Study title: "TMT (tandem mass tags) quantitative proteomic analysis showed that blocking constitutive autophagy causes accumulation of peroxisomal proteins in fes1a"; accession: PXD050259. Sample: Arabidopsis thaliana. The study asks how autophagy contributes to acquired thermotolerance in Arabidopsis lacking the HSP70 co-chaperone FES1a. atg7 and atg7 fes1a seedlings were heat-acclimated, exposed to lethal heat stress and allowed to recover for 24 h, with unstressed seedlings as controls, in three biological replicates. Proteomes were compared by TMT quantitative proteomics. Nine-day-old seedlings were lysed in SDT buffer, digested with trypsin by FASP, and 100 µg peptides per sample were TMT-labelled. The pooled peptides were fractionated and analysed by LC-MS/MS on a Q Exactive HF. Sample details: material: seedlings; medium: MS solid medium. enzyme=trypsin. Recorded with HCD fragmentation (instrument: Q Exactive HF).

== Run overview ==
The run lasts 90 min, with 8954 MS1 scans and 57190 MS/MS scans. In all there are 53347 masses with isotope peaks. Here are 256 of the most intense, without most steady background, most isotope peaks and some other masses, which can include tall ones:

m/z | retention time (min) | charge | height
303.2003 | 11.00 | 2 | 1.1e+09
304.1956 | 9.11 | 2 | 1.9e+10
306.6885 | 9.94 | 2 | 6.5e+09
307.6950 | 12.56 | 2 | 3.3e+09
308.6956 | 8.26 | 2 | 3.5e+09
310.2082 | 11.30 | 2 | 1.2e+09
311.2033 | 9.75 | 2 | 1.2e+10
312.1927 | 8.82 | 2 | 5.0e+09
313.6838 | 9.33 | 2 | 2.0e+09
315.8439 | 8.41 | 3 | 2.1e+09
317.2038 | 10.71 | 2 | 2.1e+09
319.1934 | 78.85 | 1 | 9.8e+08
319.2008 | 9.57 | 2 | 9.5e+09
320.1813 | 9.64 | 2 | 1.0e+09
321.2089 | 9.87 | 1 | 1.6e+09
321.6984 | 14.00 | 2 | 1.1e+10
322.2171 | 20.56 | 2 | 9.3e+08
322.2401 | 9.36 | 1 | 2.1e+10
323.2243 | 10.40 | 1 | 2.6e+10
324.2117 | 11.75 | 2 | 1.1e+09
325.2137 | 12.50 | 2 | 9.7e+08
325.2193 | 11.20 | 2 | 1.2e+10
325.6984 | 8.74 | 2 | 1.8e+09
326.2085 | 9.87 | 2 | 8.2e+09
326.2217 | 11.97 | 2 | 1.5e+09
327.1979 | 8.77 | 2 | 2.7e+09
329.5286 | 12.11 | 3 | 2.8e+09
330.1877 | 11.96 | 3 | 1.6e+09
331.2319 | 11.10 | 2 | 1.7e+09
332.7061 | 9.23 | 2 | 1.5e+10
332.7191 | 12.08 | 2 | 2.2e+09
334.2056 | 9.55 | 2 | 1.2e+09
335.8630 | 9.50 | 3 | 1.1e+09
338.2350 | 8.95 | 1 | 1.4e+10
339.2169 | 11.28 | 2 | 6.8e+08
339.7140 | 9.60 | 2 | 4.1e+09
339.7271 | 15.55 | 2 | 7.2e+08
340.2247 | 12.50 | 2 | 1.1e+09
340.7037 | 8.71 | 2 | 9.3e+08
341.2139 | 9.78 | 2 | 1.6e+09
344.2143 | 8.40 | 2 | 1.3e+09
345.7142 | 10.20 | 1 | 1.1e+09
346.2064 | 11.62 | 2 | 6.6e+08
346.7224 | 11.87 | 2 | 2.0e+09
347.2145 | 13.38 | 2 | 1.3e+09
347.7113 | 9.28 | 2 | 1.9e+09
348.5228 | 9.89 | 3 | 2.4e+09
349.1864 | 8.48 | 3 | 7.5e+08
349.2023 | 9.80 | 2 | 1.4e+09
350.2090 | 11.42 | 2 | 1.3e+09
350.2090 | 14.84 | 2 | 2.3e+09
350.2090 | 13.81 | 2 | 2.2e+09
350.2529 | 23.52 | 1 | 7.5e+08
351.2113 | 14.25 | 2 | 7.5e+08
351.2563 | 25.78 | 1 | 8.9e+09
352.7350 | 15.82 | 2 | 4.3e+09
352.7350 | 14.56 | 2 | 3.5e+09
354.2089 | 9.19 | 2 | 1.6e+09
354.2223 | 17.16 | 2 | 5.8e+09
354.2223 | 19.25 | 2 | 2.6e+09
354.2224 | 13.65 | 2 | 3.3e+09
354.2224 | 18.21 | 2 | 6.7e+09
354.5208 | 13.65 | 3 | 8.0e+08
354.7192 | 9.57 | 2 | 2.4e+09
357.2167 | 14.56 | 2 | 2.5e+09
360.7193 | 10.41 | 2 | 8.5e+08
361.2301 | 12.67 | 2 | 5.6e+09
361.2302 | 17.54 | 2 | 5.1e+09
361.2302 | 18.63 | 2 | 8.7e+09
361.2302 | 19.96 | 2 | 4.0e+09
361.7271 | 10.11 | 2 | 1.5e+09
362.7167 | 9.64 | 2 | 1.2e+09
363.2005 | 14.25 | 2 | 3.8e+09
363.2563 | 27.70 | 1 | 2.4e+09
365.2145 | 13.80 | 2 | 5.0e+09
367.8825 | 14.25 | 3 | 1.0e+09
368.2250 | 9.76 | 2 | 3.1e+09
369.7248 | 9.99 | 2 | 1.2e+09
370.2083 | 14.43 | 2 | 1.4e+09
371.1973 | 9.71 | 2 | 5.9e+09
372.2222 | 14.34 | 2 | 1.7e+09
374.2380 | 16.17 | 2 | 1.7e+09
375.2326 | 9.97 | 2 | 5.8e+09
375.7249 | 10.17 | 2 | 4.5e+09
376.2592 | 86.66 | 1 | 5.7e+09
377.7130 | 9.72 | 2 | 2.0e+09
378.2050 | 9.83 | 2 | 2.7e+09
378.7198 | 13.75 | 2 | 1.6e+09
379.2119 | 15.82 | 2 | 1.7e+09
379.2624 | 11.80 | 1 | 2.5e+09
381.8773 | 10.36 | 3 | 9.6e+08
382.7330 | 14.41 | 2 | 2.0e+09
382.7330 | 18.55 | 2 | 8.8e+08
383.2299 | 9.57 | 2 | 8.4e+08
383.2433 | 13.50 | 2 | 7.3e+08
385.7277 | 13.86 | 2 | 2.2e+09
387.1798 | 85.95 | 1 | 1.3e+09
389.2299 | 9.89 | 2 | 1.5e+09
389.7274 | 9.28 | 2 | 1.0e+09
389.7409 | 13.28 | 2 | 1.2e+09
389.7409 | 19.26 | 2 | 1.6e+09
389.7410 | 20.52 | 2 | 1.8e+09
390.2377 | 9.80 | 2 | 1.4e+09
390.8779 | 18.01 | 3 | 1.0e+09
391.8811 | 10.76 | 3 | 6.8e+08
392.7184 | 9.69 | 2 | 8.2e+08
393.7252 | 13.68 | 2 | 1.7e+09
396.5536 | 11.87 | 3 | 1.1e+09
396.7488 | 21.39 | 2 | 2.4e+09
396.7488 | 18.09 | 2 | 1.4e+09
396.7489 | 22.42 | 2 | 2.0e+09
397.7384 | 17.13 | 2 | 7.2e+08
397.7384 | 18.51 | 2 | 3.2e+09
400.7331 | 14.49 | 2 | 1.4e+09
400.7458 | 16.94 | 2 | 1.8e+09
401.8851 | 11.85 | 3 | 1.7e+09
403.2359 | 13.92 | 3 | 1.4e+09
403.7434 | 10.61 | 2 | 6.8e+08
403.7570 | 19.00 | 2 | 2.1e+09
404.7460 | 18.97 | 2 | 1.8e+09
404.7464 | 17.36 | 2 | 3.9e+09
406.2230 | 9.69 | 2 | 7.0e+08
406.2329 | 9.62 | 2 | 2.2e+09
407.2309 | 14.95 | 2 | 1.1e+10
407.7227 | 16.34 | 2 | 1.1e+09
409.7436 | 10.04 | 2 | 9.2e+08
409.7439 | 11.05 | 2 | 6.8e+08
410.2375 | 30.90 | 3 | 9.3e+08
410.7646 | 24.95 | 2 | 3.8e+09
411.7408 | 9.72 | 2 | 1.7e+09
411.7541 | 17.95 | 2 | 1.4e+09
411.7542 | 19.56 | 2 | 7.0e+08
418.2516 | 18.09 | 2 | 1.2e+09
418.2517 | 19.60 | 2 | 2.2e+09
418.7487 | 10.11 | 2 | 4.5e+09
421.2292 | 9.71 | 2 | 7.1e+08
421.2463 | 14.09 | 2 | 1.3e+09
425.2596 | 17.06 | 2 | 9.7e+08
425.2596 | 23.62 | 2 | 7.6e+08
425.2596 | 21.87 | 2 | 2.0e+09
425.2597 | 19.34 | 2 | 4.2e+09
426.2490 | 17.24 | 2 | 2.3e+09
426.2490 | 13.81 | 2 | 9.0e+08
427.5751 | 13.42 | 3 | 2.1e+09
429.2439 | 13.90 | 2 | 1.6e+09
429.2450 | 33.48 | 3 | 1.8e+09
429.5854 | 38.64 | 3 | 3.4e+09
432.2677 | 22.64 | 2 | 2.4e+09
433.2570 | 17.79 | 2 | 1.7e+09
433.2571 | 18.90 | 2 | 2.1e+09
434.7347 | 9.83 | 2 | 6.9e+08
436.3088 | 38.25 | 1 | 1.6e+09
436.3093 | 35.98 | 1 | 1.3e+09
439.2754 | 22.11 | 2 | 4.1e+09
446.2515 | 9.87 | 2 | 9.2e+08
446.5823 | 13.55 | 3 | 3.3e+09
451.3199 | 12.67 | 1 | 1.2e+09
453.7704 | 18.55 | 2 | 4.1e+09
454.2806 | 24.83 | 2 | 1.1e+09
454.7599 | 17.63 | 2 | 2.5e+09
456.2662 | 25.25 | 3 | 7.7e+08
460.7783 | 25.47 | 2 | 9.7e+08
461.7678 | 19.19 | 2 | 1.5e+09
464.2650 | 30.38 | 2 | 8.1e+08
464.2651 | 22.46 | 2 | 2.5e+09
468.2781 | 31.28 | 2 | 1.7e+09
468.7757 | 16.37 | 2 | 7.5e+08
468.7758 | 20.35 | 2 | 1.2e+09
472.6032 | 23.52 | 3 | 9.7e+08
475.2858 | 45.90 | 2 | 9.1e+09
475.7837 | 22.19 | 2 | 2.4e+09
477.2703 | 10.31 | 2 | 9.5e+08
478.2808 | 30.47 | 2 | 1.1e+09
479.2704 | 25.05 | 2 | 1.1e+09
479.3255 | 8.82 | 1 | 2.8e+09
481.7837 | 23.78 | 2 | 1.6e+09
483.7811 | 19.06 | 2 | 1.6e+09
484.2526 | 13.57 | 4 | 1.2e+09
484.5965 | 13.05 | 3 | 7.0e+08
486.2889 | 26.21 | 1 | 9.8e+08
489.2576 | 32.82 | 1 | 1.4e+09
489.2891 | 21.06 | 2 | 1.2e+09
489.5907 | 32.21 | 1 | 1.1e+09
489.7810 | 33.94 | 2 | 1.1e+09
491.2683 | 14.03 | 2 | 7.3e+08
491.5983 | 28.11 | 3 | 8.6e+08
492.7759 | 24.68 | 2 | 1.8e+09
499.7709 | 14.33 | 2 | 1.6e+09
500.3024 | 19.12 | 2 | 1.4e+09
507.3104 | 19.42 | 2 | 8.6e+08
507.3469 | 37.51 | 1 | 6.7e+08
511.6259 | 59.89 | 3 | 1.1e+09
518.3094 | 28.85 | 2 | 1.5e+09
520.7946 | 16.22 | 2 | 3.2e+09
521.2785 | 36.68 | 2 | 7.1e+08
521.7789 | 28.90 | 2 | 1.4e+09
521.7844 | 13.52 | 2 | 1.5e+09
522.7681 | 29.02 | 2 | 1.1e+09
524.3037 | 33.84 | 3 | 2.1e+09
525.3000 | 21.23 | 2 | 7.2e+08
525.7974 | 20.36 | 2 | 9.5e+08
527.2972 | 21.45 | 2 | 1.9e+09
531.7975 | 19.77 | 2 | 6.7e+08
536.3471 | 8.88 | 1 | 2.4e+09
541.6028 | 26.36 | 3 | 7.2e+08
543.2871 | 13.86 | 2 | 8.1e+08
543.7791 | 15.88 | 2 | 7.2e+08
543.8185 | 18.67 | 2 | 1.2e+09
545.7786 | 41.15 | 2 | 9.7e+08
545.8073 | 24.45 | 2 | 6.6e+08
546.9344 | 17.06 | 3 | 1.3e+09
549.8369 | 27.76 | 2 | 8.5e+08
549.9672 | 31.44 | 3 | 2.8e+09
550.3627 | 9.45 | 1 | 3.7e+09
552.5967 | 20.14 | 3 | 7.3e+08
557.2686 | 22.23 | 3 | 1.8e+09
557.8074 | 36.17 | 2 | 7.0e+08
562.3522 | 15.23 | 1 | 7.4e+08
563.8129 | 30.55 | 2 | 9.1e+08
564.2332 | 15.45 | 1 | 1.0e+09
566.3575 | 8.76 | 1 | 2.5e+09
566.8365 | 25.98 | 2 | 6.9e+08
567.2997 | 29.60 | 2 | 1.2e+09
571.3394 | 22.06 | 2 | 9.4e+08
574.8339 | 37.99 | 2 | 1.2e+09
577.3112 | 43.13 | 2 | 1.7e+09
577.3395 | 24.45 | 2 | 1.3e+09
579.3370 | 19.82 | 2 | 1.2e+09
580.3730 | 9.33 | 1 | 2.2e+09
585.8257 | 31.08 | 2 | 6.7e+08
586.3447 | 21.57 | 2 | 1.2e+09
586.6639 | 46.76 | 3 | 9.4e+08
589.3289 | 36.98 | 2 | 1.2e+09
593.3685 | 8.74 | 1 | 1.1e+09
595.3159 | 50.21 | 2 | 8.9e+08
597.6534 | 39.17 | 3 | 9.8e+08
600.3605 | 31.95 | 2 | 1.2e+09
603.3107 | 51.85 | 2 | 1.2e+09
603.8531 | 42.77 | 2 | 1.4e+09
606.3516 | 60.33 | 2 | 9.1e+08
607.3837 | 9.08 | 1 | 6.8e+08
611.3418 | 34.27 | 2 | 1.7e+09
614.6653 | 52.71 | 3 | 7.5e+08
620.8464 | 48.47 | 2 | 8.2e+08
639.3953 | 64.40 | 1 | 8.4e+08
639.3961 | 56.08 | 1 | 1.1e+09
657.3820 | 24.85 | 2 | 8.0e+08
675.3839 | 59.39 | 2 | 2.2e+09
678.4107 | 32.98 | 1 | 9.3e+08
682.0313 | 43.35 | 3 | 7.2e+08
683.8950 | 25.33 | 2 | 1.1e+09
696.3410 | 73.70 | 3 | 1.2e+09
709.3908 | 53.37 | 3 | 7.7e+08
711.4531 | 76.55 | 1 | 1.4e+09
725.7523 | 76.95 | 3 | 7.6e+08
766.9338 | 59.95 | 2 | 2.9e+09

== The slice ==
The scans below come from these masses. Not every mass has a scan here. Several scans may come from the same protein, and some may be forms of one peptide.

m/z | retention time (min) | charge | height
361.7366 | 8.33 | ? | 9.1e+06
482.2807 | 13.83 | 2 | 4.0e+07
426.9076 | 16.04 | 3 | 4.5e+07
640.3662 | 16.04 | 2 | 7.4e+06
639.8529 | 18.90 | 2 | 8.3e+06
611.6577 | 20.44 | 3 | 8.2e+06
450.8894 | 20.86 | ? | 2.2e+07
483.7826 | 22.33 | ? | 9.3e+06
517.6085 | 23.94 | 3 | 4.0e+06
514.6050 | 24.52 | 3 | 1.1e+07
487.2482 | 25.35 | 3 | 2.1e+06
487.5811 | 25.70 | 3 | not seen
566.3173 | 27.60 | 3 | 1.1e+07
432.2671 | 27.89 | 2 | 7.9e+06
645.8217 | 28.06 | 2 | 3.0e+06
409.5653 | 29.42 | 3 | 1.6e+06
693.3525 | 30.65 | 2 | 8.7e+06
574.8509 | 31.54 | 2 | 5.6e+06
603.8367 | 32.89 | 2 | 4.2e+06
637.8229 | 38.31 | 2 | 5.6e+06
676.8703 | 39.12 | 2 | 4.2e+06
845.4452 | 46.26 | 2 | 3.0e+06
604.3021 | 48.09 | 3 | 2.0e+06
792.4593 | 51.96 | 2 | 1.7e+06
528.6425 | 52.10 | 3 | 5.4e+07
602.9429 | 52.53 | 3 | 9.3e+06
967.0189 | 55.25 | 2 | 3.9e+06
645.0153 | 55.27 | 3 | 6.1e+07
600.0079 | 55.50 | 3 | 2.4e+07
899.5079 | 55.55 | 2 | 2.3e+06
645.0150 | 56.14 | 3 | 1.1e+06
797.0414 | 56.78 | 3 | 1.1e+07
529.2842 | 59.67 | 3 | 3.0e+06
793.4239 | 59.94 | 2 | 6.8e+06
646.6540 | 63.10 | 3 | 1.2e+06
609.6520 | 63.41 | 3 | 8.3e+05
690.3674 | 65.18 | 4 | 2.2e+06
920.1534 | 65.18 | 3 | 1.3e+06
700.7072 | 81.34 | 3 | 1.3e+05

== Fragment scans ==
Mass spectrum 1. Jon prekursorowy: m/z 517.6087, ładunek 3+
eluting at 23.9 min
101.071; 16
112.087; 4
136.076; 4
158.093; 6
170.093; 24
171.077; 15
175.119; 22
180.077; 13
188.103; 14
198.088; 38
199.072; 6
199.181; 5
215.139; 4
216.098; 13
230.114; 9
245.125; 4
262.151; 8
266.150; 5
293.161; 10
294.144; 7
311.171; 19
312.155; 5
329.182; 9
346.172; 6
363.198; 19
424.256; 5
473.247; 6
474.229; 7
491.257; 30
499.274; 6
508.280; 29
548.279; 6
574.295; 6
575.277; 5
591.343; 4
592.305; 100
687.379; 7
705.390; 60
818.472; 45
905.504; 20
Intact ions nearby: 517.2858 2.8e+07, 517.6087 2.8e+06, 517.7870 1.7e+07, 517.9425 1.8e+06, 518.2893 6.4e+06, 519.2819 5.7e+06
Fragment matches: 101.071: imm. Q; 112.087: imm. R-17; 158.093: y1-17; 175.119: y1; 245.125: y2-17; 262.151: y2; 591.343: b3
Interpretation: (+304.21)-QSAASPSENLSR (good, 90%)
From: Proteinaceous RNase P 1, chloroplastic/mitochondrial (PRORP1, Q66GI4)

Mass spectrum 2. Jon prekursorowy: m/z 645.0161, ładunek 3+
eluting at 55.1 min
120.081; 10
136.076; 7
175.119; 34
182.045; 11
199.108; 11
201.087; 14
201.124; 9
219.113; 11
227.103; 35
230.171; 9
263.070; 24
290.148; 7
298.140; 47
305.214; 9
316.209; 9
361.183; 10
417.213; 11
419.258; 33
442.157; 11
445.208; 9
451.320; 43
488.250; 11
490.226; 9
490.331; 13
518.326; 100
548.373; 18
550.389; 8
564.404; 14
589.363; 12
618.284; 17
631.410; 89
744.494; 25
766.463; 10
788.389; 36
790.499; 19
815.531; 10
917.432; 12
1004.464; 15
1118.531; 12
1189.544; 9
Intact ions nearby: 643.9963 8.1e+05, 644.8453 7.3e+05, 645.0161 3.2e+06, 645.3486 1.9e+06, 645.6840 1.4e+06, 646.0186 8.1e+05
Fragment matches: 175.119: y1; 201.087: int. EA; 290.148: y2; 305.214: whole tag; 361.183: y3; 419.258: b1; 490.226: y4; 490.331: a2; 518.326: b2; 618.284: y5; 631.410: b3; 744.494: b4; 788.389: y7; 815.531: b5; 917.432: y8; 1004.464: y9; 1189.544: y11
Interpretation: (+304.21)-NVIIANSEGIQEADR (firm, 99%)
From: Glucose-1-phosphate adenylyltransferase large subunit 1, chloroplastic (ADG2, P55229)

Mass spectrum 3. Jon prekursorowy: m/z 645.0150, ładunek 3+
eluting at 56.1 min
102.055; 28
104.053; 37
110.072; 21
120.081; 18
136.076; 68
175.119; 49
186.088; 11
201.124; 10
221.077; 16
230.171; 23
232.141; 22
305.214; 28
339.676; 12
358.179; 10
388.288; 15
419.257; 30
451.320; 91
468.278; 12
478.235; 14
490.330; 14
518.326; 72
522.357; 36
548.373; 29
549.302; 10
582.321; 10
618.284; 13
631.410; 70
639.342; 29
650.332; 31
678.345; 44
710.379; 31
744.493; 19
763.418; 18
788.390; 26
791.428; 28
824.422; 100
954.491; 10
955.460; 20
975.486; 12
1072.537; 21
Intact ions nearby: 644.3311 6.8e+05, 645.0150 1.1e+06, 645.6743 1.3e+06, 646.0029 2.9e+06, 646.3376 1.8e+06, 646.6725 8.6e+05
The same precursor as scan 2. Shared peaks include that scan's b1, b2, b3, b4, y1, y5 and y7.
Fragment matches: 102.055: imm. E; 175.119: y1; 305.214: whole tag; 419.257: b1; 490.330: a2; 518.326: b2; 618.284: y5; 631.410: b3; 639.342: precursor-17^3+; 744.493: b4; 788.390: y7
Interpretation: (+304.21)-NVIIANSEGIQEADR (firm, 99%)
From: Glucose-1-phosphate adenylyltransferase large subunit 1, chloroplastic (ADG2, P55229)
Likely interfering peptide: (+304.21)-ESELTPSNSNILDGR [z=3] - 232.141: y2; 650.332: b3; 763.418: b4; 975.486: y9; 1072.537: y10

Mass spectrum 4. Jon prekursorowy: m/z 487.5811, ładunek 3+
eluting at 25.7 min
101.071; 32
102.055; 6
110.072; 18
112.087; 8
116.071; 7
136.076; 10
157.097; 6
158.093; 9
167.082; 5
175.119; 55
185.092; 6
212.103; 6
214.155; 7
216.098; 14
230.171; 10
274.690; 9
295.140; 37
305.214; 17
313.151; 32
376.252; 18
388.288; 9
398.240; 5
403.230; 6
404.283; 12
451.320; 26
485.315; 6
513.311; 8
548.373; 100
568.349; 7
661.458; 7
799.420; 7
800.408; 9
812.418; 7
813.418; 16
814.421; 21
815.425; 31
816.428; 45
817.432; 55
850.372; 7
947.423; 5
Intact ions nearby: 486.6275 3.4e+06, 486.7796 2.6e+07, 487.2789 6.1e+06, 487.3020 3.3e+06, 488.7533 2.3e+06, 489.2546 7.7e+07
Fragment matches: 102.055: imm. E; 110.072: imm. H; 112.087: imm. R-17; 158.093: y1-17; 175.119: y1; 305.214: whole tag; 376.252: b1; 403.230: y3; 485.315: a2; 513.311: b2; 850.372: y7; 947.423: y8
Interpretation: (+304.21)-AHPNMSDVER isolated at M+1 (firm, 99%)
From: BTB/POZ domain-containing protein SR1IP1 (SR1IP1, Q66GP0)

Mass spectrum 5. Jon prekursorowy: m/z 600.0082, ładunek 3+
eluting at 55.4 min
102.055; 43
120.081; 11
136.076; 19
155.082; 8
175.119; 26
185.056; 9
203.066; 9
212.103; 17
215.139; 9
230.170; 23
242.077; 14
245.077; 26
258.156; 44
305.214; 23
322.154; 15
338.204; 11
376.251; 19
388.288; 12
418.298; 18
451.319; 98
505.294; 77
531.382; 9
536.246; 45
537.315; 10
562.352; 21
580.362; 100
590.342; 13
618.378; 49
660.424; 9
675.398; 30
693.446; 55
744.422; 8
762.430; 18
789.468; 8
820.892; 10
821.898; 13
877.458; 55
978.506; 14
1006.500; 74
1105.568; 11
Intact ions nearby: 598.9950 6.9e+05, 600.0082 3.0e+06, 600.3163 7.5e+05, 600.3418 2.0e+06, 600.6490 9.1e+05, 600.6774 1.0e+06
Fragment matches: 102.055: imm. E; 185.056: int. SD-18; 203.066: int. SD; 245.077: int. DE; 305.214: whole tag; 376.251: b1; 451.319: y1; 505.294: b2; 562.352: y2-18; 580.362: y2; 618.378: b3; 675.398: b4; 693.446: y3; 744.422: b5-18; 762.430: b5; 877.458: b6; 978.506: a7; 1006.500: b7; 1105.568: b8
Interpretation: (+304.21)-AEIGSDEVIEK(+304.21) (firm, 99%)
From: hypothetical protein (AT9943_LOCUS16460, A0A7G2F0D8)

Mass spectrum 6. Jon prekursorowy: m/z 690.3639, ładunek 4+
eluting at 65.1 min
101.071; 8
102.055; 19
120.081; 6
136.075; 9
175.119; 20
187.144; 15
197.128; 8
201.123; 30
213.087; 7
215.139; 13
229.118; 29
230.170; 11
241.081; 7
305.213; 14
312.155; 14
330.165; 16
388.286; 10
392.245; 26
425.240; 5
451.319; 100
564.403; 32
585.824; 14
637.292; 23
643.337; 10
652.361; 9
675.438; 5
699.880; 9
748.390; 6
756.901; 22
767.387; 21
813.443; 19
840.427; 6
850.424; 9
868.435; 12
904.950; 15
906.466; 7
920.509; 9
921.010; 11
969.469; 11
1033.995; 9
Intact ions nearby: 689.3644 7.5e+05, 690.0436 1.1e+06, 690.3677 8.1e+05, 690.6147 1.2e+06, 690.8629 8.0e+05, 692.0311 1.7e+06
Fragment matches: 101.071: imm. Q; 102.055: imm. E; 136.075: imm. Y; 187.144: int. TL-28; 197.128: int. TL-18; 201.123: int. LD-28; 215.139: int. TL; 229.118: int. LD; 305.213: whole tag; 312.155: int. DTL-18; 330.165: int. DTL; 392.245: b1; 451.319: y1; 564.403: y2; 652.361: b3; 675.438: y3-17; 767.387: b4; 840.427: b12^2+; 850.424: b5-18; 868.435: b5; 904.950: b13^2+; 969.469: b14^2+; 1033.995: b15^2+
Interpretation: (+304.21)-SPYDTLELDRNAEEEQIK(+304.21) (firm, 99%)
From: J domain-containing protein (At1g77930, A0A178WJI9)

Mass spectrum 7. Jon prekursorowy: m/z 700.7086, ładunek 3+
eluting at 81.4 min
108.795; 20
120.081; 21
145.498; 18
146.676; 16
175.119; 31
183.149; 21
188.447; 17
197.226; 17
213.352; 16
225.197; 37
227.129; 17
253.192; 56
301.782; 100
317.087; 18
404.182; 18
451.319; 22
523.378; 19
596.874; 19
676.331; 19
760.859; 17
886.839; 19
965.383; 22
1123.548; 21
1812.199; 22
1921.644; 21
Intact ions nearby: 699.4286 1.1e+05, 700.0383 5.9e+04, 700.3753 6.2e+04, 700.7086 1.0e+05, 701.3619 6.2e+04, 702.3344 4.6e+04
Fragment matches: nothing assigned
Interpretation: not identified

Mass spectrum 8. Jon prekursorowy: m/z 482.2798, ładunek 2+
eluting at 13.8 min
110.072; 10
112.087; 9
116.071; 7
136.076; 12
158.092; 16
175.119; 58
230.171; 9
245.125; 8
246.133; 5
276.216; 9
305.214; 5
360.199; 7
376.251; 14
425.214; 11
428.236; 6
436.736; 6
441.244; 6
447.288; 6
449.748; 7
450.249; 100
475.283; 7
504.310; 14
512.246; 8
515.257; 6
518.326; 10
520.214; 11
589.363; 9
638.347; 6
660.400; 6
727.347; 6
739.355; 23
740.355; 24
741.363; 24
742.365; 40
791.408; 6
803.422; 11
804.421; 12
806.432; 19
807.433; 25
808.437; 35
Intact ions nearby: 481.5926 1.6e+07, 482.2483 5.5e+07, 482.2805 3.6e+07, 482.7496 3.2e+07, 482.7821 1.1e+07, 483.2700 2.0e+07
Fragment matches: 112.087: imm. R-17; 158.092: y1-17; 175.119: y1; 305.214: whole tag; 376.251: b1; 447.288: b2; 518.326: b3; 589.363: b4; 660.400: b5
Interpretation: (+304.21)-AAAAAER (good, 90%)
From: Beta-hexosaminidase 1 (HEXO1, A7WM73) (or a close relative)

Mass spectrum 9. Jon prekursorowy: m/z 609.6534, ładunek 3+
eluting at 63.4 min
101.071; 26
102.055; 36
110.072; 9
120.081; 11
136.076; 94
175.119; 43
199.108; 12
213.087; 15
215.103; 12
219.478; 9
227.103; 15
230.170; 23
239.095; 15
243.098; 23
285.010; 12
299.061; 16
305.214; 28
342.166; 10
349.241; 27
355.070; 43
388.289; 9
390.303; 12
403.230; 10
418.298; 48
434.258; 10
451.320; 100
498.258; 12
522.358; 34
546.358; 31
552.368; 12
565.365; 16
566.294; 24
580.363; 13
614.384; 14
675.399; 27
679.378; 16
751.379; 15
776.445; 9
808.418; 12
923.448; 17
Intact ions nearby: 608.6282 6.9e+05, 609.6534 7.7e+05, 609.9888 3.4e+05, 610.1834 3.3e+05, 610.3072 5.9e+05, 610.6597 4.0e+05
Fragment matches: 101.071: imm. Q; 102.055: imm. E; 136.076: imm. Y; 175.119: y1; 305.214: whole tag; 390.303: a1; 403.230: y3; 418.298: b1; 546.358: b2; 566.294: y4; 675.399: b3; 679.378: y5; 776.445: b4; 808.418: y6; 923.448: y7
Interpretation: (+304.21)-LQETQDELYLDR (firm, 99%)
From: hypothetical protein (AT9943_LOCUS14718, A0A7G2EZS6)

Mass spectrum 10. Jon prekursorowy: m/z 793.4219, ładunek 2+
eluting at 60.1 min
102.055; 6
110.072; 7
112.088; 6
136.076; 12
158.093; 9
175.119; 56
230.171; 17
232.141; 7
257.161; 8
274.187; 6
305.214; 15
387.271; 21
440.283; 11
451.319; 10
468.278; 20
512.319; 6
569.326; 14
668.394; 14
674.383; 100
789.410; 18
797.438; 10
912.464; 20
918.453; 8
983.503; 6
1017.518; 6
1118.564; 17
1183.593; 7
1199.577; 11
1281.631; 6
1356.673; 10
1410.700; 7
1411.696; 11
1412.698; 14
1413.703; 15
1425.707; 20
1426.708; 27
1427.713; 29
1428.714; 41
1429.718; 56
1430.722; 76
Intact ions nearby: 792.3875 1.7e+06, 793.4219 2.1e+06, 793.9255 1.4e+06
Fragment matches: 102.055: imm. E; 112.088: imm. R-17; 136.076: imm. Y; 158.093: y1-17; 175.119: y1; 257.161: y2-17; 274.187: y2; 305.214: whole tag; 387.271: y3; 440.283: a1; 468.278: b1; 569.326: b2; 668.394: b3; 674.383: y6; 789.410: y7; 797.438: b4; 912.464: b5; 918.453: y8; 983.503: b6; 1017.518: y9; 1118.564: y10; 1199.577: b8
Interpretation: (+304.21)-YTVEDASEIVR (firm, 99%)
From: Beta-hexosaminidase 1 (HEXO1, A7WM73)

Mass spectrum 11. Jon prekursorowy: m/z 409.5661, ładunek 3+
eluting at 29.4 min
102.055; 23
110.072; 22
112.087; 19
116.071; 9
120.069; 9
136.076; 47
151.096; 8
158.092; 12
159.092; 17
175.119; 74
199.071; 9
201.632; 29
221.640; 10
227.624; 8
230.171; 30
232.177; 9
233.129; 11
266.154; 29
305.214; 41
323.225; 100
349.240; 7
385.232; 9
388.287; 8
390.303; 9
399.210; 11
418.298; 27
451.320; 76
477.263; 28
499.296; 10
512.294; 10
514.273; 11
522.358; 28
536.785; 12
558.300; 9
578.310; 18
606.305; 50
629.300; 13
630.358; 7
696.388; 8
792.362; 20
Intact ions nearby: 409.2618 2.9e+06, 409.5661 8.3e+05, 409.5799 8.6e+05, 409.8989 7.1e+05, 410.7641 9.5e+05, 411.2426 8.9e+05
Fragment matches: 102.055: imm. E; 112.087: imm. R-17; 136.076: imm. Y; 158.092: y1-17; 175.119: y1; 201.632: y3^2+; 266.154: y4^2+; 305.214: whole tag; 385.232: y3-17; 390.303: a1; 418.298: b1; 514.273: y4-17; 629.300: y5-17; 696.388: b3; 792.362: y6-17
Interpretation: (+304.21)-LYDEARR (firm, 98%)
From: Proteinaceous RNase P 1, chloroplastic/mitochondrial (PRORP1, Q66GI4)

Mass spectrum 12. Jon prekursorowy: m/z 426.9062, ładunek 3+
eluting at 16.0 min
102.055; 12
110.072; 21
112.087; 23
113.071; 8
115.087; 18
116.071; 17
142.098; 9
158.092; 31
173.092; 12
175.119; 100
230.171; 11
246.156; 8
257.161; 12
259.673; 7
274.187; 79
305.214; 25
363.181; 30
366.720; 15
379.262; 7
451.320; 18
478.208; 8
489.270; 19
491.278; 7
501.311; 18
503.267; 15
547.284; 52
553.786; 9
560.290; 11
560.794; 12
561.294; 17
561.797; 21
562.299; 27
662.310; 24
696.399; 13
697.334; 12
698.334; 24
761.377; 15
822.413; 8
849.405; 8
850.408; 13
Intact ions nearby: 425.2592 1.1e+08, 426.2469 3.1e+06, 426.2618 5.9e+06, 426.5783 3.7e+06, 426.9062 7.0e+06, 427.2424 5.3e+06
Fragment matches: 102.055: imm. E; 112.087: imm. R-17; 158.092: y1-17; 175.119: y1; 257.161: y2-17; 259.673: b2^2+; 274.187: y2; 305.214: whole tag; 366.720: b4^2+; 501.311: b2-17; 503.267: b7^2+; 547.284: y5; 662.310: y6; 761.377: y7
Interpretation: (+304.21)-GRVDGSEVR (firm, 99%)
From: Large ribosomal subunit protein uL14mz (HLP, Q93Z17)

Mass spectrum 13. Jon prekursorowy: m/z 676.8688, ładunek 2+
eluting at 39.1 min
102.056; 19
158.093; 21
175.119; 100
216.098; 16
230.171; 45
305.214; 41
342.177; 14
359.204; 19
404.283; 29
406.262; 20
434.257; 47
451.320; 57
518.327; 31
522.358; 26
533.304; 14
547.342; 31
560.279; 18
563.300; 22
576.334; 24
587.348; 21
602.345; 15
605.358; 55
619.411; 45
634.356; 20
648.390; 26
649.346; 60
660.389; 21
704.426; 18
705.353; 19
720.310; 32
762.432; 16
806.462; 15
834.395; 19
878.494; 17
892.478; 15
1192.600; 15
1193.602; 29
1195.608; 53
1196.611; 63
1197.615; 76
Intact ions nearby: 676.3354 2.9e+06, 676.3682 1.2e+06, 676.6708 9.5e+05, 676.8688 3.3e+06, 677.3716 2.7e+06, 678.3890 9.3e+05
Fragment matches: 102.056: imm. E; 158.093: y1-17; 175.119: y1; 305.214: whole tag; 406.262: b1; 648.390: b3; 705.353: y7; 806.462: b5; 834.395: y8
Interpretation: (+304.21)-TLEASVSADR (firm, 99%)
From: Protein NUCLEOLAR COMPLEX ASSOCIATED 4 (NOC4, F4IMH3)

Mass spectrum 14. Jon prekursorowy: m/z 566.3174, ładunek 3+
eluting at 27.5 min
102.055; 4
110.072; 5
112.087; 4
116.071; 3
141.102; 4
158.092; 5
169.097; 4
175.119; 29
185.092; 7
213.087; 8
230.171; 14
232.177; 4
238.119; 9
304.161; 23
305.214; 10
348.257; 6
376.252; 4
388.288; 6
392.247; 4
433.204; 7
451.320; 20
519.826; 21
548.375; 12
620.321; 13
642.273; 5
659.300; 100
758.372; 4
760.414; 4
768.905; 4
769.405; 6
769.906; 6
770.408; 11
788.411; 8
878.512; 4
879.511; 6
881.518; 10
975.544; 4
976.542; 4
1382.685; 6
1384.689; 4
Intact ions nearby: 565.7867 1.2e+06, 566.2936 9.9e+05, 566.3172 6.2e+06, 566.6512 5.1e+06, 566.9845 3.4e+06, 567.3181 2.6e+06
Fragment matches: 102.055: imm. E; 112.087: imm. R-17; 158.092: y1-17; 175.119: y1; 185.092: int. DP-28; 213.087: int. DP; 304.161: y2; 305.214: whole tag; 392.247: b1; 433.204: y3; 519.826: b4^2+; 642.273: y5-17; 659.300: y5
Interpretation: (+304.21)-SK(+304.21)VDPEEER (firm, 99%)
From: J domain-containing protein (At1g77930, A0A178WJI9)

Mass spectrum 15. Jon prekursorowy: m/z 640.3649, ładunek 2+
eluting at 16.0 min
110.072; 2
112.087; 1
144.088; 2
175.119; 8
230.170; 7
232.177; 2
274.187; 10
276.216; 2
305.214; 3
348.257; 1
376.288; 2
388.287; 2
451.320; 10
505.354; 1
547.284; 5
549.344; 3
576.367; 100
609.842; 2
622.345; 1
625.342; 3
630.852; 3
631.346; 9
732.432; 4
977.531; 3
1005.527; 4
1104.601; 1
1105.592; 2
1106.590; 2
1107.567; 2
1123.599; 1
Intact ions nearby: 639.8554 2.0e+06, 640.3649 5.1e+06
Fragment matches: 112.087: imm. R-17; 175.119: y1; 274.187: y2; 305.214: whole tag; 547.284: y5; 630.852: precursor-18^2+; 631.346: precursor-17^2+; 732.432: b4; 977.531: a7; 1005.527: b7; 1104.601: b8
Interpretation: (+304.21)-GRVDGSEVR isolated at M+1 (speculative, 35%)
From: Large ribosomal subunit protein uL14mz (HLP, Q93Z17), if the peptide is right

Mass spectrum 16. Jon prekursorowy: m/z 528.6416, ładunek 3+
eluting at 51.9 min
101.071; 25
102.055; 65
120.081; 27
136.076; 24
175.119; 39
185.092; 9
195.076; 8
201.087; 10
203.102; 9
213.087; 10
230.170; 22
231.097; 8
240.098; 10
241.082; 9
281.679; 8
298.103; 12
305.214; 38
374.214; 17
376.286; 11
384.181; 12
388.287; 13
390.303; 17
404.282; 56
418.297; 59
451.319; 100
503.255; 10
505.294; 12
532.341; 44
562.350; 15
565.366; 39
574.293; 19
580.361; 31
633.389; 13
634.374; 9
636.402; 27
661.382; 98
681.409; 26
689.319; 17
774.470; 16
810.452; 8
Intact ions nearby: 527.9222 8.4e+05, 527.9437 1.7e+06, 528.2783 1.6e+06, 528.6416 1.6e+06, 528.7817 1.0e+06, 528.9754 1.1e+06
Fragment matches: 101.071: imm. Q; 102.055: imm. E; 203.102: int. ET-28; 213.087: int. ET-18; 231.097: int. ET; 281.679: y2-18^2+; 305.214: whole tag; 376.286: a1; 404.282: b1; 451.319: y1; 532.341: b2; 562.350: y2-18; 580.361: y2; 633.389: a3; 661.382: b3; 681.409: y3; 774.470: b4; 810.452: y4
Interpretation: (+304.21)-VQELETEK(+304.21) (firm, 99%)
From: Glucose-1-phosphate adenylyltransferase large subunit 1, chloroplastic (ADG2, P55229)

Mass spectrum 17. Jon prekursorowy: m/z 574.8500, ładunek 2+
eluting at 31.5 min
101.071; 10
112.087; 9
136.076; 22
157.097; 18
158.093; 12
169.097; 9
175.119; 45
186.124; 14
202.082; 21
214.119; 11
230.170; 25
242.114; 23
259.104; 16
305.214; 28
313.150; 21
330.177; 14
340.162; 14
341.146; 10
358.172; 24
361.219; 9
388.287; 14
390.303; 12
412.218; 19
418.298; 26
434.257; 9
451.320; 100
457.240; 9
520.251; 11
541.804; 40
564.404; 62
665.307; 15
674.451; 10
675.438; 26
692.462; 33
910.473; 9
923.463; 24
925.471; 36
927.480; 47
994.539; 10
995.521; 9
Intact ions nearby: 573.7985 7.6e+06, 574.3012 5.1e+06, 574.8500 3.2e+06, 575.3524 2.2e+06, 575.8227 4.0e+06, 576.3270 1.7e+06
Fragment matches: 101.071: imm. Q; 157.097: b2; 259.104: int. GSN; 305.214: whole tag; 330.177: a4; 340.162: b4-18; 341.146: b4-17; 358.172: b4; 451.320: y1; 457.240: b5; 564.404: y2; 674.451: y3-18; 675.438: y3-17; 692.462: y3
Interpretation: VGSNVQLK(+304.21) (firm, 99%)
From: Glucose-1-phosphate adenylyltransferase large subunit 1, chloroplastic (ADG2, P55229)

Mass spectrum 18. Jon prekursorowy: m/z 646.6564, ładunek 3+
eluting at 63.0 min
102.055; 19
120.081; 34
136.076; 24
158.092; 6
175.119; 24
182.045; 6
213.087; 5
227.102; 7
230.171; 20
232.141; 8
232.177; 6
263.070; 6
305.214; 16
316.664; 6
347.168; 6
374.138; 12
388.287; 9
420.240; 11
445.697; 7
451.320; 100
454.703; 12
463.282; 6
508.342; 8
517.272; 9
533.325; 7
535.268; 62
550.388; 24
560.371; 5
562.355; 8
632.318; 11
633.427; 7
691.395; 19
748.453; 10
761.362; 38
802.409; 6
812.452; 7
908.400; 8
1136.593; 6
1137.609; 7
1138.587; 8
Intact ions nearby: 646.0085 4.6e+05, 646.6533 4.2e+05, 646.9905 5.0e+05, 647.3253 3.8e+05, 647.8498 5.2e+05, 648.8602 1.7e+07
Fragment matches: 102.055: imm. E; 120.081: imm. F; 213.087: int. DP; 227.102: int. PE; 263.070: int. DM(+15.99); 305.214: whole tag; 374.138: int. PEM(+15.99); 420.240: b1; 451.320: y1; 535.268: b2; 550.388: y2; 632.318: b3; 633.427: y3-64; 748.453: y4-64; 761.362: b4; 812.452: y4; 908.400: b5
Interpretation: (+304.21)-DDPEM(+15.99)AFDM(+15.99)VK(+304.21) (firm, 99%)
From: Proteinaceous RNase P 1, chloroplastic/mitochondrial (PRORP1, Q66GI4)

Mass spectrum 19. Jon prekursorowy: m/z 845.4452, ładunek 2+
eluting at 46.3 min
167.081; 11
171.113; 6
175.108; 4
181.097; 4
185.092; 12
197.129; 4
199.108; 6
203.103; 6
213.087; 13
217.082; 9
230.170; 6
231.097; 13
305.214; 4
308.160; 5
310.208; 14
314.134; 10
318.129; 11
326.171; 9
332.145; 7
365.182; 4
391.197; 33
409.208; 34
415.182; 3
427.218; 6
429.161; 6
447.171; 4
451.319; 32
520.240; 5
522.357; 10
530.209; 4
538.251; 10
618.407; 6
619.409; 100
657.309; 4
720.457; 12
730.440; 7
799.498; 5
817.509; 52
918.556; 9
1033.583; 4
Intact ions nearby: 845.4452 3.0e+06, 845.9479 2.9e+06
Fragment matches: nothing assigned
Interpretation: none found

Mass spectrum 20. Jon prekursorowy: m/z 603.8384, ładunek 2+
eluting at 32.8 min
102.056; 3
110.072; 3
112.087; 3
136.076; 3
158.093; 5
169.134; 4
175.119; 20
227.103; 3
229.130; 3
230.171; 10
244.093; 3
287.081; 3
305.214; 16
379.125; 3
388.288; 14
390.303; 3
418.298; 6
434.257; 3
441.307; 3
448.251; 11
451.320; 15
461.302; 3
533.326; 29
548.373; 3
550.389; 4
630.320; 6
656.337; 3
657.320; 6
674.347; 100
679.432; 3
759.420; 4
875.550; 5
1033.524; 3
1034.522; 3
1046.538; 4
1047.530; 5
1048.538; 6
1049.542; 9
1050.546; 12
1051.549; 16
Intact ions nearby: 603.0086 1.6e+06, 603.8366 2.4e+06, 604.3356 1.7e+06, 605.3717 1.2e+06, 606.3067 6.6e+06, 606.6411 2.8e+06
Fragment matches: 102.056: imm. E; 112.087: imm. R-17; 158.093: y1-17; 175.119: y1; 227.103: int. PE; 229.130: y2-17; 305.214: whole tag; 390.303: a1; 418.298: b1; 448.251: y4; 533.326: b2; 656.337: y6-18; 657.320: y6-17; 674.347: y6; 759.420: b4
Interpretation: (+304.21)-LDPETTAR (fair, 65%)
From: Protein NPGR2 (NPGR2, Q66GN3), if the peptide is right

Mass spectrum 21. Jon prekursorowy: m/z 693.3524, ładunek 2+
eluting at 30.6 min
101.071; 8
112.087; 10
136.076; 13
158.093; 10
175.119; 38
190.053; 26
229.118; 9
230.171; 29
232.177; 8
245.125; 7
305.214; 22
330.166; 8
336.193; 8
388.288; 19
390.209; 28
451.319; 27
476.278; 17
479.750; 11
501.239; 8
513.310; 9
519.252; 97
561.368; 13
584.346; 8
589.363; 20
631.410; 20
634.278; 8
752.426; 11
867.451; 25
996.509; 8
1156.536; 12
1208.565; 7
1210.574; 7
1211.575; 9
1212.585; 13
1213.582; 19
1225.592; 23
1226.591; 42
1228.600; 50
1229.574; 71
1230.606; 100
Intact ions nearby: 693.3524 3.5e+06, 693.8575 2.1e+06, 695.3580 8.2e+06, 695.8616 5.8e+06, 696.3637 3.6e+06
Fragment matches: 101.071: imm. Q; 112.087: imm. R-17; 136.076: imm. Y; 158.093: y1-17; 175.119: y1; 245.125: y2-17; 305.214: whole tag; 390.209: y3; 476.278: b2; 501.239: y4-18; 519.252: y4; 561.368: a3; 589.363: b3; 634.278: y5; 752.426: b4; 867.451: b5; 1211.575: b8; 1212.585: b8 isotope; 1213.582: b8 2nd isotope
Interpretation: (+304.21)-GNLYDEQSR (firm, 99%)
From: hypothetical protein (AT9943_LOCUS14718, A0A7G2EZS6)

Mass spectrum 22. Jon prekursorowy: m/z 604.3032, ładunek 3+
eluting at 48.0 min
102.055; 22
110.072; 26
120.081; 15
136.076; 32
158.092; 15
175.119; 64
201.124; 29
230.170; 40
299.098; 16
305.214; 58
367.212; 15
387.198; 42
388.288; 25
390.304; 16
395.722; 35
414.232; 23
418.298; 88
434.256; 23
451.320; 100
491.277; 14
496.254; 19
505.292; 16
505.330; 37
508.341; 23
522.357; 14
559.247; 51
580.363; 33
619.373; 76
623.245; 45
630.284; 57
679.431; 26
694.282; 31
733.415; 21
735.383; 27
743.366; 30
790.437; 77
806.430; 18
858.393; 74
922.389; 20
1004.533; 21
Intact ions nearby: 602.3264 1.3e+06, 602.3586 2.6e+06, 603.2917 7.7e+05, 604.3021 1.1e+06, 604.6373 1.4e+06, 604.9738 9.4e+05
Fragment matches: 102.055: imm. E; 158.092: y1-17; 175.119: y1; 305.214: whole tag; 387.198: y3-64; 390.304: a1; 418.298: b1; 505.330: b2; 559.247: y5-64; 619.373: b3; 623.245: y5; 630.284: y6-64; 694.282: y6; 733.415: b4; 743.366: y7-64; 790.437: b5; 858.393: y8-64; 922.389: y8; 1004.533: b7
Interpretation: (+304.21)-LSNNGVDLAGDM(+15.99)ER (firm, 99%)
From: BTB/POZ domain-containing protein SR1IP1 (SR1IP1, Q66GP0)

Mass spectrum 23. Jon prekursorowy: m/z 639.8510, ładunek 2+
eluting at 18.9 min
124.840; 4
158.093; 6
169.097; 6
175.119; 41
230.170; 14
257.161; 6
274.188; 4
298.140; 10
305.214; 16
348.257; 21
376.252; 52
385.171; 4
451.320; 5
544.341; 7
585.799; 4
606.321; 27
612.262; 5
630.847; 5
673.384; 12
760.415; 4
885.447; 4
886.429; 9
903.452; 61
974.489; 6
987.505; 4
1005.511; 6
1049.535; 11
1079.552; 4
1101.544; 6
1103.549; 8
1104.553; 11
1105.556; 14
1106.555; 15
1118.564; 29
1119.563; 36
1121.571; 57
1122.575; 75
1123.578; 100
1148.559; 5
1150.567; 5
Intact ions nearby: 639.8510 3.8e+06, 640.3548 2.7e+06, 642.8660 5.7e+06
Fragment matches: 158.093: y1-17; 175.119: y1; 257.161: y2-17; 274.188: y2; 298.140: int. PAE; 305.214: whole tag; 348.257: a1; 376.252: b1; 385.171: int. PAES; 544.341: b3; 606.321: y6; 630.847: precursor-18^2+; 673.384: b4; 760.415: b5; 885.447: y9-18; 886.429: y9-17; 903.452: y9; 987.505: b8-18; 1005.511: b8
Interpretation: (+304.21)-APAESSGTVR (firm, 99%)
From: non-specific serine/threonine protein kinase (Q9MAI7)

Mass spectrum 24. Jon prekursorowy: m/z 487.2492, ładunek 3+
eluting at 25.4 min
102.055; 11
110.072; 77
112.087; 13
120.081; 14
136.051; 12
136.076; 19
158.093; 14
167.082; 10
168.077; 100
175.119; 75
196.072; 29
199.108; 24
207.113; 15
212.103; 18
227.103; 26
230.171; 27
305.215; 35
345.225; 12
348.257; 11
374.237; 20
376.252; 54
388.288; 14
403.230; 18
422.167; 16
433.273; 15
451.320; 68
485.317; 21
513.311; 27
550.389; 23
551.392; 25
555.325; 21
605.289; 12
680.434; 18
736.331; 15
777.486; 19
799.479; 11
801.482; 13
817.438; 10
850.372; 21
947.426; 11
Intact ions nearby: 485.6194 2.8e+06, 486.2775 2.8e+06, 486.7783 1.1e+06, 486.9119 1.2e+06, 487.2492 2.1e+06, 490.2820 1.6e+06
Fragment matches: 102.055: imm. E; 110.072: imm. H; 112.087: imm. R-17; 158.093: y1-17; 175.119: y1; 305.215: whole tag; 348.257: a1; 376.252: b1; 403.230: y3; 485.317: a2; 513.311: b2; 605.289: y5; 736.331: y6; 850.372: y7; 947.426: y8
Interpretation: (+304.21)-AHPNMSDVER (firm, 99%)
From: BTB/POZ domain-containing protein SR1IP1 (SR1IP1, Q66GP0)

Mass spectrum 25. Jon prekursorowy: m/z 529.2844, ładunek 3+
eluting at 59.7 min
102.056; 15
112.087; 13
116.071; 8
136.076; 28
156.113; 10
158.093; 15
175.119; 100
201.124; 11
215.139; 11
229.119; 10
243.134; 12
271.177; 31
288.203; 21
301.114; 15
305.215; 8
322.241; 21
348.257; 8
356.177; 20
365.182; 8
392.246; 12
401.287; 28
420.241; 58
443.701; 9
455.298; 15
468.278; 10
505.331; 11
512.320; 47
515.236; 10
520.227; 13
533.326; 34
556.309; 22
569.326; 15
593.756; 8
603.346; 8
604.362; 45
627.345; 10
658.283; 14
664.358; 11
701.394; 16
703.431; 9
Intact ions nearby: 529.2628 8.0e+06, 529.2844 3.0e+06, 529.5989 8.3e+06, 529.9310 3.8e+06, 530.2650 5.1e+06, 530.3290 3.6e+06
The same neutral mass as scan 10, at another charge and at about the same time. Recurring here: scan 10's b1, b2 and y1.
Fragment matches: 102.056: imm. E; 112.087: imm. R-17; 136.076: imm. Y; 158.093: y1-17; 175.119: y1; 305.215: whole tag; 468.278: b1; 569.326: b2; 603.346: y5
Interpretation: (+304.21)-YTVEDASEIVR (good, 90%)
From: Beta-hexosaminidase 1 (HEXO1, A7WM73)

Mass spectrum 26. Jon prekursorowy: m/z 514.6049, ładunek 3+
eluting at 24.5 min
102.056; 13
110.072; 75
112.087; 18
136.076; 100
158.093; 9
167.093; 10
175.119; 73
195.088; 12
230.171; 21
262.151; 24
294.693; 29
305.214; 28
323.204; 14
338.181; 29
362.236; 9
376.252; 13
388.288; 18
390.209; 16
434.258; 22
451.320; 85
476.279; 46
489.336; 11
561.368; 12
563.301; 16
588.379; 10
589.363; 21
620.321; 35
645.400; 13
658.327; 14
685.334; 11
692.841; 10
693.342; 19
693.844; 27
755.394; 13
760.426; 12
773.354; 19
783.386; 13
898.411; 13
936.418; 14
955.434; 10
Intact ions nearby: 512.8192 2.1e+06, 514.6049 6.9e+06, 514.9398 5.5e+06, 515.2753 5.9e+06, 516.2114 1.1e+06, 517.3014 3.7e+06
Against scan 21, this peptide measures about 156.10 Da heavier. The peaks in common include scan 21's b2, b3 and y1.
Fragment matches: 102.056: imm. E; 112.087: imm. R-17; 136.076: imm. Y; 158.093: y1-17; 175.119: y1; 305.214: whole tag; 338.181: y5^2+; 362.236: b1; 476.279: b2; 561.368: a3; 589.363: b3; 658.327: y5-17; 773.354: y6-17; 936.418: y7-17
Interpretation: (+304.21)-GNLYDEQSRR (firm, 99%)
From: hypothetical protein (AT9943_LOCUS14718, A0A7G2EZS6)

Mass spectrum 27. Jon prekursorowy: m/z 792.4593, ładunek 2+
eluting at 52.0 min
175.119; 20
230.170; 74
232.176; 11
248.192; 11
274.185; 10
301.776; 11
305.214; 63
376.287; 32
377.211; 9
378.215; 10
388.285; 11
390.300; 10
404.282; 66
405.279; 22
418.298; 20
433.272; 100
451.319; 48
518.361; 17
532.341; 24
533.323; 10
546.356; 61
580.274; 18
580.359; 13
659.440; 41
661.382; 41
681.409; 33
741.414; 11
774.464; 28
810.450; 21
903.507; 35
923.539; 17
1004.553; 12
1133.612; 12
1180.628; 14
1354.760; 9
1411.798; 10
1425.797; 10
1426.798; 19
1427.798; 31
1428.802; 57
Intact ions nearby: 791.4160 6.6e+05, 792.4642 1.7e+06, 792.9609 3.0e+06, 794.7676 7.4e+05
Same neutral mass as scan 16, in a different charge state and at about the same time. Recurring here: that scan's b1, b2, b3, b4, y1, y2, y3 and y4.
Fragment matches: 305.214: whole tag; 376.287: a1; 404.282: b1; 451.319: y1; 532.341: b2; 580.359: y2; 661.382: b3; 681.409: y3; 774.464: b4; 810.450: y4; 903.507: b5; 923.539: y5; 1004.553: b6; 1133.612: b7; 1180.628: y7
Interpretation: (+304.21)-VQELETEK(+304.21) (firm, 99%)
From: Glucose-1-phosphate adenylyltransferase large subunit 1, chloroplastic (ADG2, P55229)

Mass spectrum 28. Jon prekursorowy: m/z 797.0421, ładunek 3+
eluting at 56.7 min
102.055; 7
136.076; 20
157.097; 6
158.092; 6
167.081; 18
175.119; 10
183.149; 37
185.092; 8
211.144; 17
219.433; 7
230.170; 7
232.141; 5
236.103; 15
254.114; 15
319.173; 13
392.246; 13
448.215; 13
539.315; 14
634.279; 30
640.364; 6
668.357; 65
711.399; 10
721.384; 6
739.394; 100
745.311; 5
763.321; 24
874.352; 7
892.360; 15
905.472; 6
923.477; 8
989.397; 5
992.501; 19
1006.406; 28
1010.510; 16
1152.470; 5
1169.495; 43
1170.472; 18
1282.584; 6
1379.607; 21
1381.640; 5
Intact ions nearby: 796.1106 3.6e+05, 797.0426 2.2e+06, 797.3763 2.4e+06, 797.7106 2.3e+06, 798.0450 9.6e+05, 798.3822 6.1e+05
Fragment matches: 102.055: imm. E; 136.076: imm. Y; 157.097: int. PS-28; 158.092: y1-17; 167.081: int. PS-18; 175.119: y1; 183.149: int. PI-28; 185.092: int. PS; 211.144: int. PI; 232.141: y2; 319.173: y3; 392.246: b1; 448.215: y4; 539.315: b2; 634.279: y6; 640.364: a3; 668.357: b3; 711.399: a4; 721.384: b4-18; 739.394: b4; 745.311: y7-18; 763.321: y7; 874.352: y8-18; 892.360: y8; 905.472: b6-18; 923.477: b6; 992.501: b7-18; 1006.406: y9; 1010.510: b7; 1379.607: y12
Interpretation: (+304.21)-SFEAPSSPIYNEEGEESGR (firm, 99%)
From: Protein CHLOROPLAST J-LIKE DOMAIN 1, chloroplastic (CJD1, Q93WG3)

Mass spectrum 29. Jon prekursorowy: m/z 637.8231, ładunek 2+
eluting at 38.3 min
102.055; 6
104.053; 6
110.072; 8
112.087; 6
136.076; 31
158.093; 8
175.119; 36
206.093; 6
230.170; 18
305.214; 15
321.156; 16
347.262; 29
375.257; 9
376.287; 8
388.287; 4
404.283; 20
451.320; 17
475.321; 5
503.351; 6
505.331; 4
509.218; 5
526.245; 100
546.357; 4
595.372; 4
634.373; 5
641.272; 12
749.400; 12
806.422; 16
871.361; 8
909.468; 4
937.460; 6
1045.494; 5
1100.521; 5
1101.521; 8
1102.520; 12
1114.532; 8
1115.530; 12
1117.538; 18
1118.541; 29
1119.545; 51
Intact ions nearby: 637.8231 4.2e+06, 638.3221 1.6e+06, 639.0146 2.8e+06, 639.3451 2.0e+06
Fragment matches: 102.055: imm. E; 104.053: imm. M; 112.087: imm. R-17; 136.076: imm. Y; 158.093: y1-17; 175.119: y1; 305.214: whole tag; 321.156: y2-17; 376.287: a1; 404.283: b1; 505.331: b2; 509.218: y4-17; 526.245: y4; 634.373: b3; 641.272: y5; 749.400: b4; 806.422: b5; 871.361: y7; 909.468: a6; 937.460: b6; 1100.521: b7
Interpretation: (+304.21)-VTEDGMYR (firm, 99%)
From: BTB/POZ domain-containing protein SR1IP1 (SR1IP1, Q66GP0)

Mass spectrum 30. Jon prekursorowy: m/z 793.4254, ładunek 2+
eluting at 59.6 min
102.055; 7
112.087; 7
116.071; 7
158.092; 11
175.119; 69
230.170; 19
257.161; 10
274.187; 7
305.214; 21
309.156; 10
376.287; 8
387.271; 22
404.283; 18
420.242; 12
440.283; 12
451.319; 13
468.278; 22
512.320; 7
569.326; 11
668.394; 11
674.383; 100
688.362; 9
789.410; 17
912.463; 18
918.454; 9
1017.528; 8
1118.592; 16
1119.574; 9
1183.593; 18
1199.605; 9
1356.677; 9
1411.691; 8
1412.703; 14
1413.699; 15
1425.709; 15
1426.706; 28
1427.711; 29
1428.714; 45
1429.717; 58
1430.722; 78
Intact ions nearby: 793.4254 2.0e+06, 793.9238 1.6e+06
Same neutral mass as scan 25, in a different charge state and at about the same time. The peaks in common include that scan's b1, b2 and y1.
Fragment matches: 102.055: imm. E; 112.087: imm. R-17; 158.092: y1-17; 175.119: y1; 257.161: y2-17; 274.187: y2; 305.214: whole tag; 387.271: y3; 440.283: a1; 468.278: b1; 569.326: b2; 668.394: b3; 674.383: y6; 789.410: y7; 912.463: b5; 918.454: y8; 1017.528: y9
Interpretation: (+304.21)-YTVEDASEIVR (firm, 99%)
From: Beta-hexosaminidase 1 (HEXO1, A7WM73)

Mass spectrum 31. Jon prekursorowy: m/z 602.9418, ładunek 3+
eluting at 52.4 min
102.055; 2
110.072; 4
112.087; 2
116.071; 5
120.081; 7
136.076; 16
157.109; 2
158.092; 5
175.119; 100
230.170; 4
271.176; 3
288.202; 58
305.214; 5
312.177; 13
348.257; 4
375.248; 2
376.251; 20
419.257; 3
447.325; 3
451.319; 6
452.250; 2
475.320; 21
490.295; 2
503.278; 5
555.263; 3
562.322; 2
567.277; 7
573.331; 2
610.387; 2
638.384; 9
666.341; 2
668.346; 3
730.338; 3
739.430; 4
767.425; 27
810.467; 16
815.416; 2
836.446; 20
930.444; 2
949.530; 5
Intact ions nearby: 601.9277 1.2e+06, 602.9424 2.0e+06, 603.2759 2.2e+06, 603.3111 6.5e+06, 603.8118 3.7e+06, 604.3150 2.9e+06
Fragment matches: 110.072: imm. H; 112.087: imm. R-17; 120.081: imm. F; 136.076: imm. Y; 157.109: y1-18; 158.092: y1-17; 175.119: y1; 305.214: whole tag; 312.177: y2; 452.250: b1; 503.278: b2-64; 555.263: y4; 567.277: b2; 666.341: b3-64; 668.346: y5; 730.338: b3; 815.416: y6; 930.444: y7
Interpretation: (+304.21)-M(+15.99)DYM(+15.99)DFIQDHR (firm, 99%)
From: Glucose-1-phosphate adenylyltransferase large subunit 1, chloroplastic (ADG2, P55229)

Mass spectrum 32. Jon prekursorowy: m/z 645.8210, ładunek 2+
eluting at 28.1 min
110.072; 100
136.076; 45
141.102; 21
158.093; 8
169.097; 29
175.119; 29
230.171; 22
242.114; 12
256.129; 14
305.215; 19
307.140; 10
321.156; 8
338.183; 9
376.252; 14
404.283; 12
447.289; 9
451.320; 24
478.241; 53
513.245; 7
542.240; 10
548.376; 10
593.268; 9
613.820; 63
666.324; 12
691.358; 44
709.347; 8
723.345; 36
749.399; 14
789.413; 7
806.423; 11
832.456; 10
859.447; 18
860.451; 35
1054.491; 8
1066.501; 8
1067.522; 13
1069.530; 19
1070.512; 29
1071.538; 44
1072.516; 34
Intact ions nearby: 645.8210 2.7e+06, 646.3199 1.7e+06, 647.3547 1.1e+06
Relative to scan 29, this peptide measures about 16.00 Da heavier. Recurring here: that scan's b1, b4, b5 and y1. Shifted by that mass: scan 29's y4 to 542.240.
Fragment matches: 136.076: imm. Y; 158.093: y1-17; 175.119: y1; 305.215: whole tag; 321.156: y2-17; 338.183: y2; 404.283: b1; 478.241: y4-64; 542.240: y4; 593.268: y5-64; 613.820: precursor-64^2+; 749.399: b4; 806.423: b5
Interpretation: (+304.21)-VTEDGM(+15.99)YR (firm, 99%)
From: BTB/POZ domain-containing protein SR1IP1 (SR1IP1, Q66GP0)

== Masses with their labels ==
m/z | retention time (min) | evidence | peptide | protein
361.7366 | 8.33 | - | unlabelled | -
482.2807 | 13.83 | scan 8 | (+304.21)-AAAAAER | HEXO1 (or a close relative)
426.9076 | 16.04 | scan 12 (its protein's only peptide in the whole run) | (+304.21)-GRVDGSEVR | HLP (rests on one peptide)
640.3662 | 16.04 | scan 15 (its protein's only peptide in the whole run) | (+304.21)-GRVDGSEVR isolated at M+1 (only a guess) | HLP, if the peptide is right (rests on one peptide)
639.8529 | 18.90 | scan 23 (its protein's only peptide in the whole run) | (+304.21)-APAESSGTVR | non-specific serine/threonine protein kinase (Q9MAI7) (rests on one peptide)
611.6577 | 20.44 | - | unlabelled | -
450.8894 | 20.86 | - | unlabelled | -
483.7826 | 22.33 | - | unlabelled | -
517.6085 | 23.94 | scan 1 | (+304.21)-QSAASPSENLSR | PRORP1
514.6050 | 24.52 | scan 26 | (+304.21)-GNLYDEQSRR | hypothetical protein (A0A7G2EZS6)
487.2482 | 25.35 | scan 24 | (+304.21)-AHPNMSDVER | SR1IP1
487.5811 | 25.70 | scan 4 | (+304.21)-AHPNMSDVER isolated at M+1 | SR1IP1
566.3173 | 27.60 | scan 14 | (+304.21)-SK(+304.21)VDPEEER | J domain-containing protein (A0A178WJI9)
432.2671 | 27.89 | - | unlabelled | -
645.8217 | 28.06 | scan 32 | (+304.21)-VTEDGM(+15.99)YR | SR1IP1
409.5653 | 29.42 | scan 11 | (+304.21)-LYDEARR | PRORP1
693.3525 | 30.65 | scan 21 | (+304.21)-GNLYDEQSR | hypothetical protein (A0A7G2EZS6)
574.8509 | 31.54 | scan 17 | VGSNVQLK(+304.21) | ADG2
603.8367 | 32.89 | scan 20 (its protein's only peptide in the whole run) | (+304.21)-LDPETTAR (uncertain) | NPGR2, if the peptide is right (rests on one peptide)
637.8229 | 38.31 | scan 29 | (+304.21)-VTEDGMYR | SR1IP1
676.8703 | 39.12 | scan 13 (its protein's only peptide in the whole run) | (+304.21)-TLEASVSADR | NOC4 (rests on one peptide)
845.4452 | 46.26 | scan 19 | unlabelled | -
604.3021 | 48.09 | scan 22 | (+304.21)-LSNNGVDLAGDM(+15.99)ER | SR1IP1
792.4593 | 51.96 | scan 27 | (+304.21)-VQELETEK(+304.21) | ADG2
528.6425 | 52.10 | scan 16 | (+304.21)-VQELETEK(+304.21) | ADG2
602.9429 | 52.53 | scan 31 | (+304.21)-M(+15.99)DYM(+15.99)DFIQDHR | ADG2
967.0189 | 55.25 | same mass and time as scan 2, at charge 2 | (+304.21)-NVIIANSEGIQEADR | ADG2
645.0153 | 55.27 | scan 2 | (+304.21)-NVIIANSEGIQEADR | ADG2
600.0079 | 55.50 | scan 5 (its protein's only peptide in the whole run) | (+304.21)-AEIGSDEVIEK(+304.21) | hypothetical protein (A0A7G2F0D8) (rests on one peptide)
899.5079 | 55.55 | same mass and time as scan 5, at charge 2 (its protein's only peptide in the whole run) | (+304.21)-AEIGSDEVIEK(+304.21) | hypothetical protein (A0A7G2F0D8) (rests on one peptide)
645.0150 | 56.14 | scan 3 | (+304.21)-NVIIANSEGIQEADR | ADG2
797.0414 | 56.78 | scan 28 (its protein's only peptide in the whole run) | (+304.21)-SFEAPSSPIYNEEGEESGR | CJD1 (rests on one peptide)
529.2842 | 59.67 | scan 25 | (+304.21)-YTVEDASEIVR | HEXO1
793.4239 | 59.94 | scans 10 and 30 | (+304.21)-YTVEDASEIVR | HEXO1
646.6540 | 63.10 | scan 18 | (+304.21)-DDPEM(+15.99)AFDM(+15.99)VK(+304.21) | PRORP1
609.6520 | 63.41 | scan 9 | (+304.21)-LQETQDELYLDR | hypothetical protein (A0A7G2EZS6)
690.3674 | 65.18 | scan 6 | (+304.21)-SPYDTLELDRNAEEEQIK(+304.21) | J domain-containing protein (A0A178WJI9)
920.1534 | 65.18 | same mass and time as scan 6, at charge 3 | (+304.21)-SPYDTLELDRNAEEEQIK(+304.21) | J domain-containing protein (A0A178WJI9)
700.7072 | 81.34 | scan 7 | unlabelled | -

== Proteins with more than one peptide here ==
- Scans 1, 11 and 18: 3 peptides of Proteinaceous RNase P 1, chloroplastic/mitochondrial (PRORP1, Q66GI4). These scans cover residues 74-85, 119-125 and 190-200 of its 572 residues.
- Scans 2, 3, 16, 17, 27 and 31: 4 peptides of Glucose-1-phosphate adenylyltransferase large subunit 1, chloroplastic (ADG2, P55229). These scans cover residues 77-84, 223-233, 426-433 and 482-496 of its 522 residues.
- Scans 4, 22, 24, 29 and 32: 3 peptides of BTB/POZ domain-containing protein SR1IP1 (SR1IP1, Q66GP0). These scans cover residues 360-373, 409-416 and 424-433 of its 604 residues.
- Scans 6 and 14: 2 peptides of J domain-containing protein (At1g77930, A0A178WJI9). These scans cover residues 76-93 and 198-206 of its 271 residues.
- Scans 8, 10, 25 and 30: 2 peptides of Beta-hexosaminidase 1 (HEXO1, A7WM73). These scans cover residues 250-260 and 479-485 of its 541 residues. 1 of the peptides could also come from a close relative.
- Scans 9, 21 and 26: 3 peptides of hypothetical protein (AT9943_LOCUS14718, A0A7G2EZS6). These scans cover residues 652-661 and 706-717 of its 898 residues.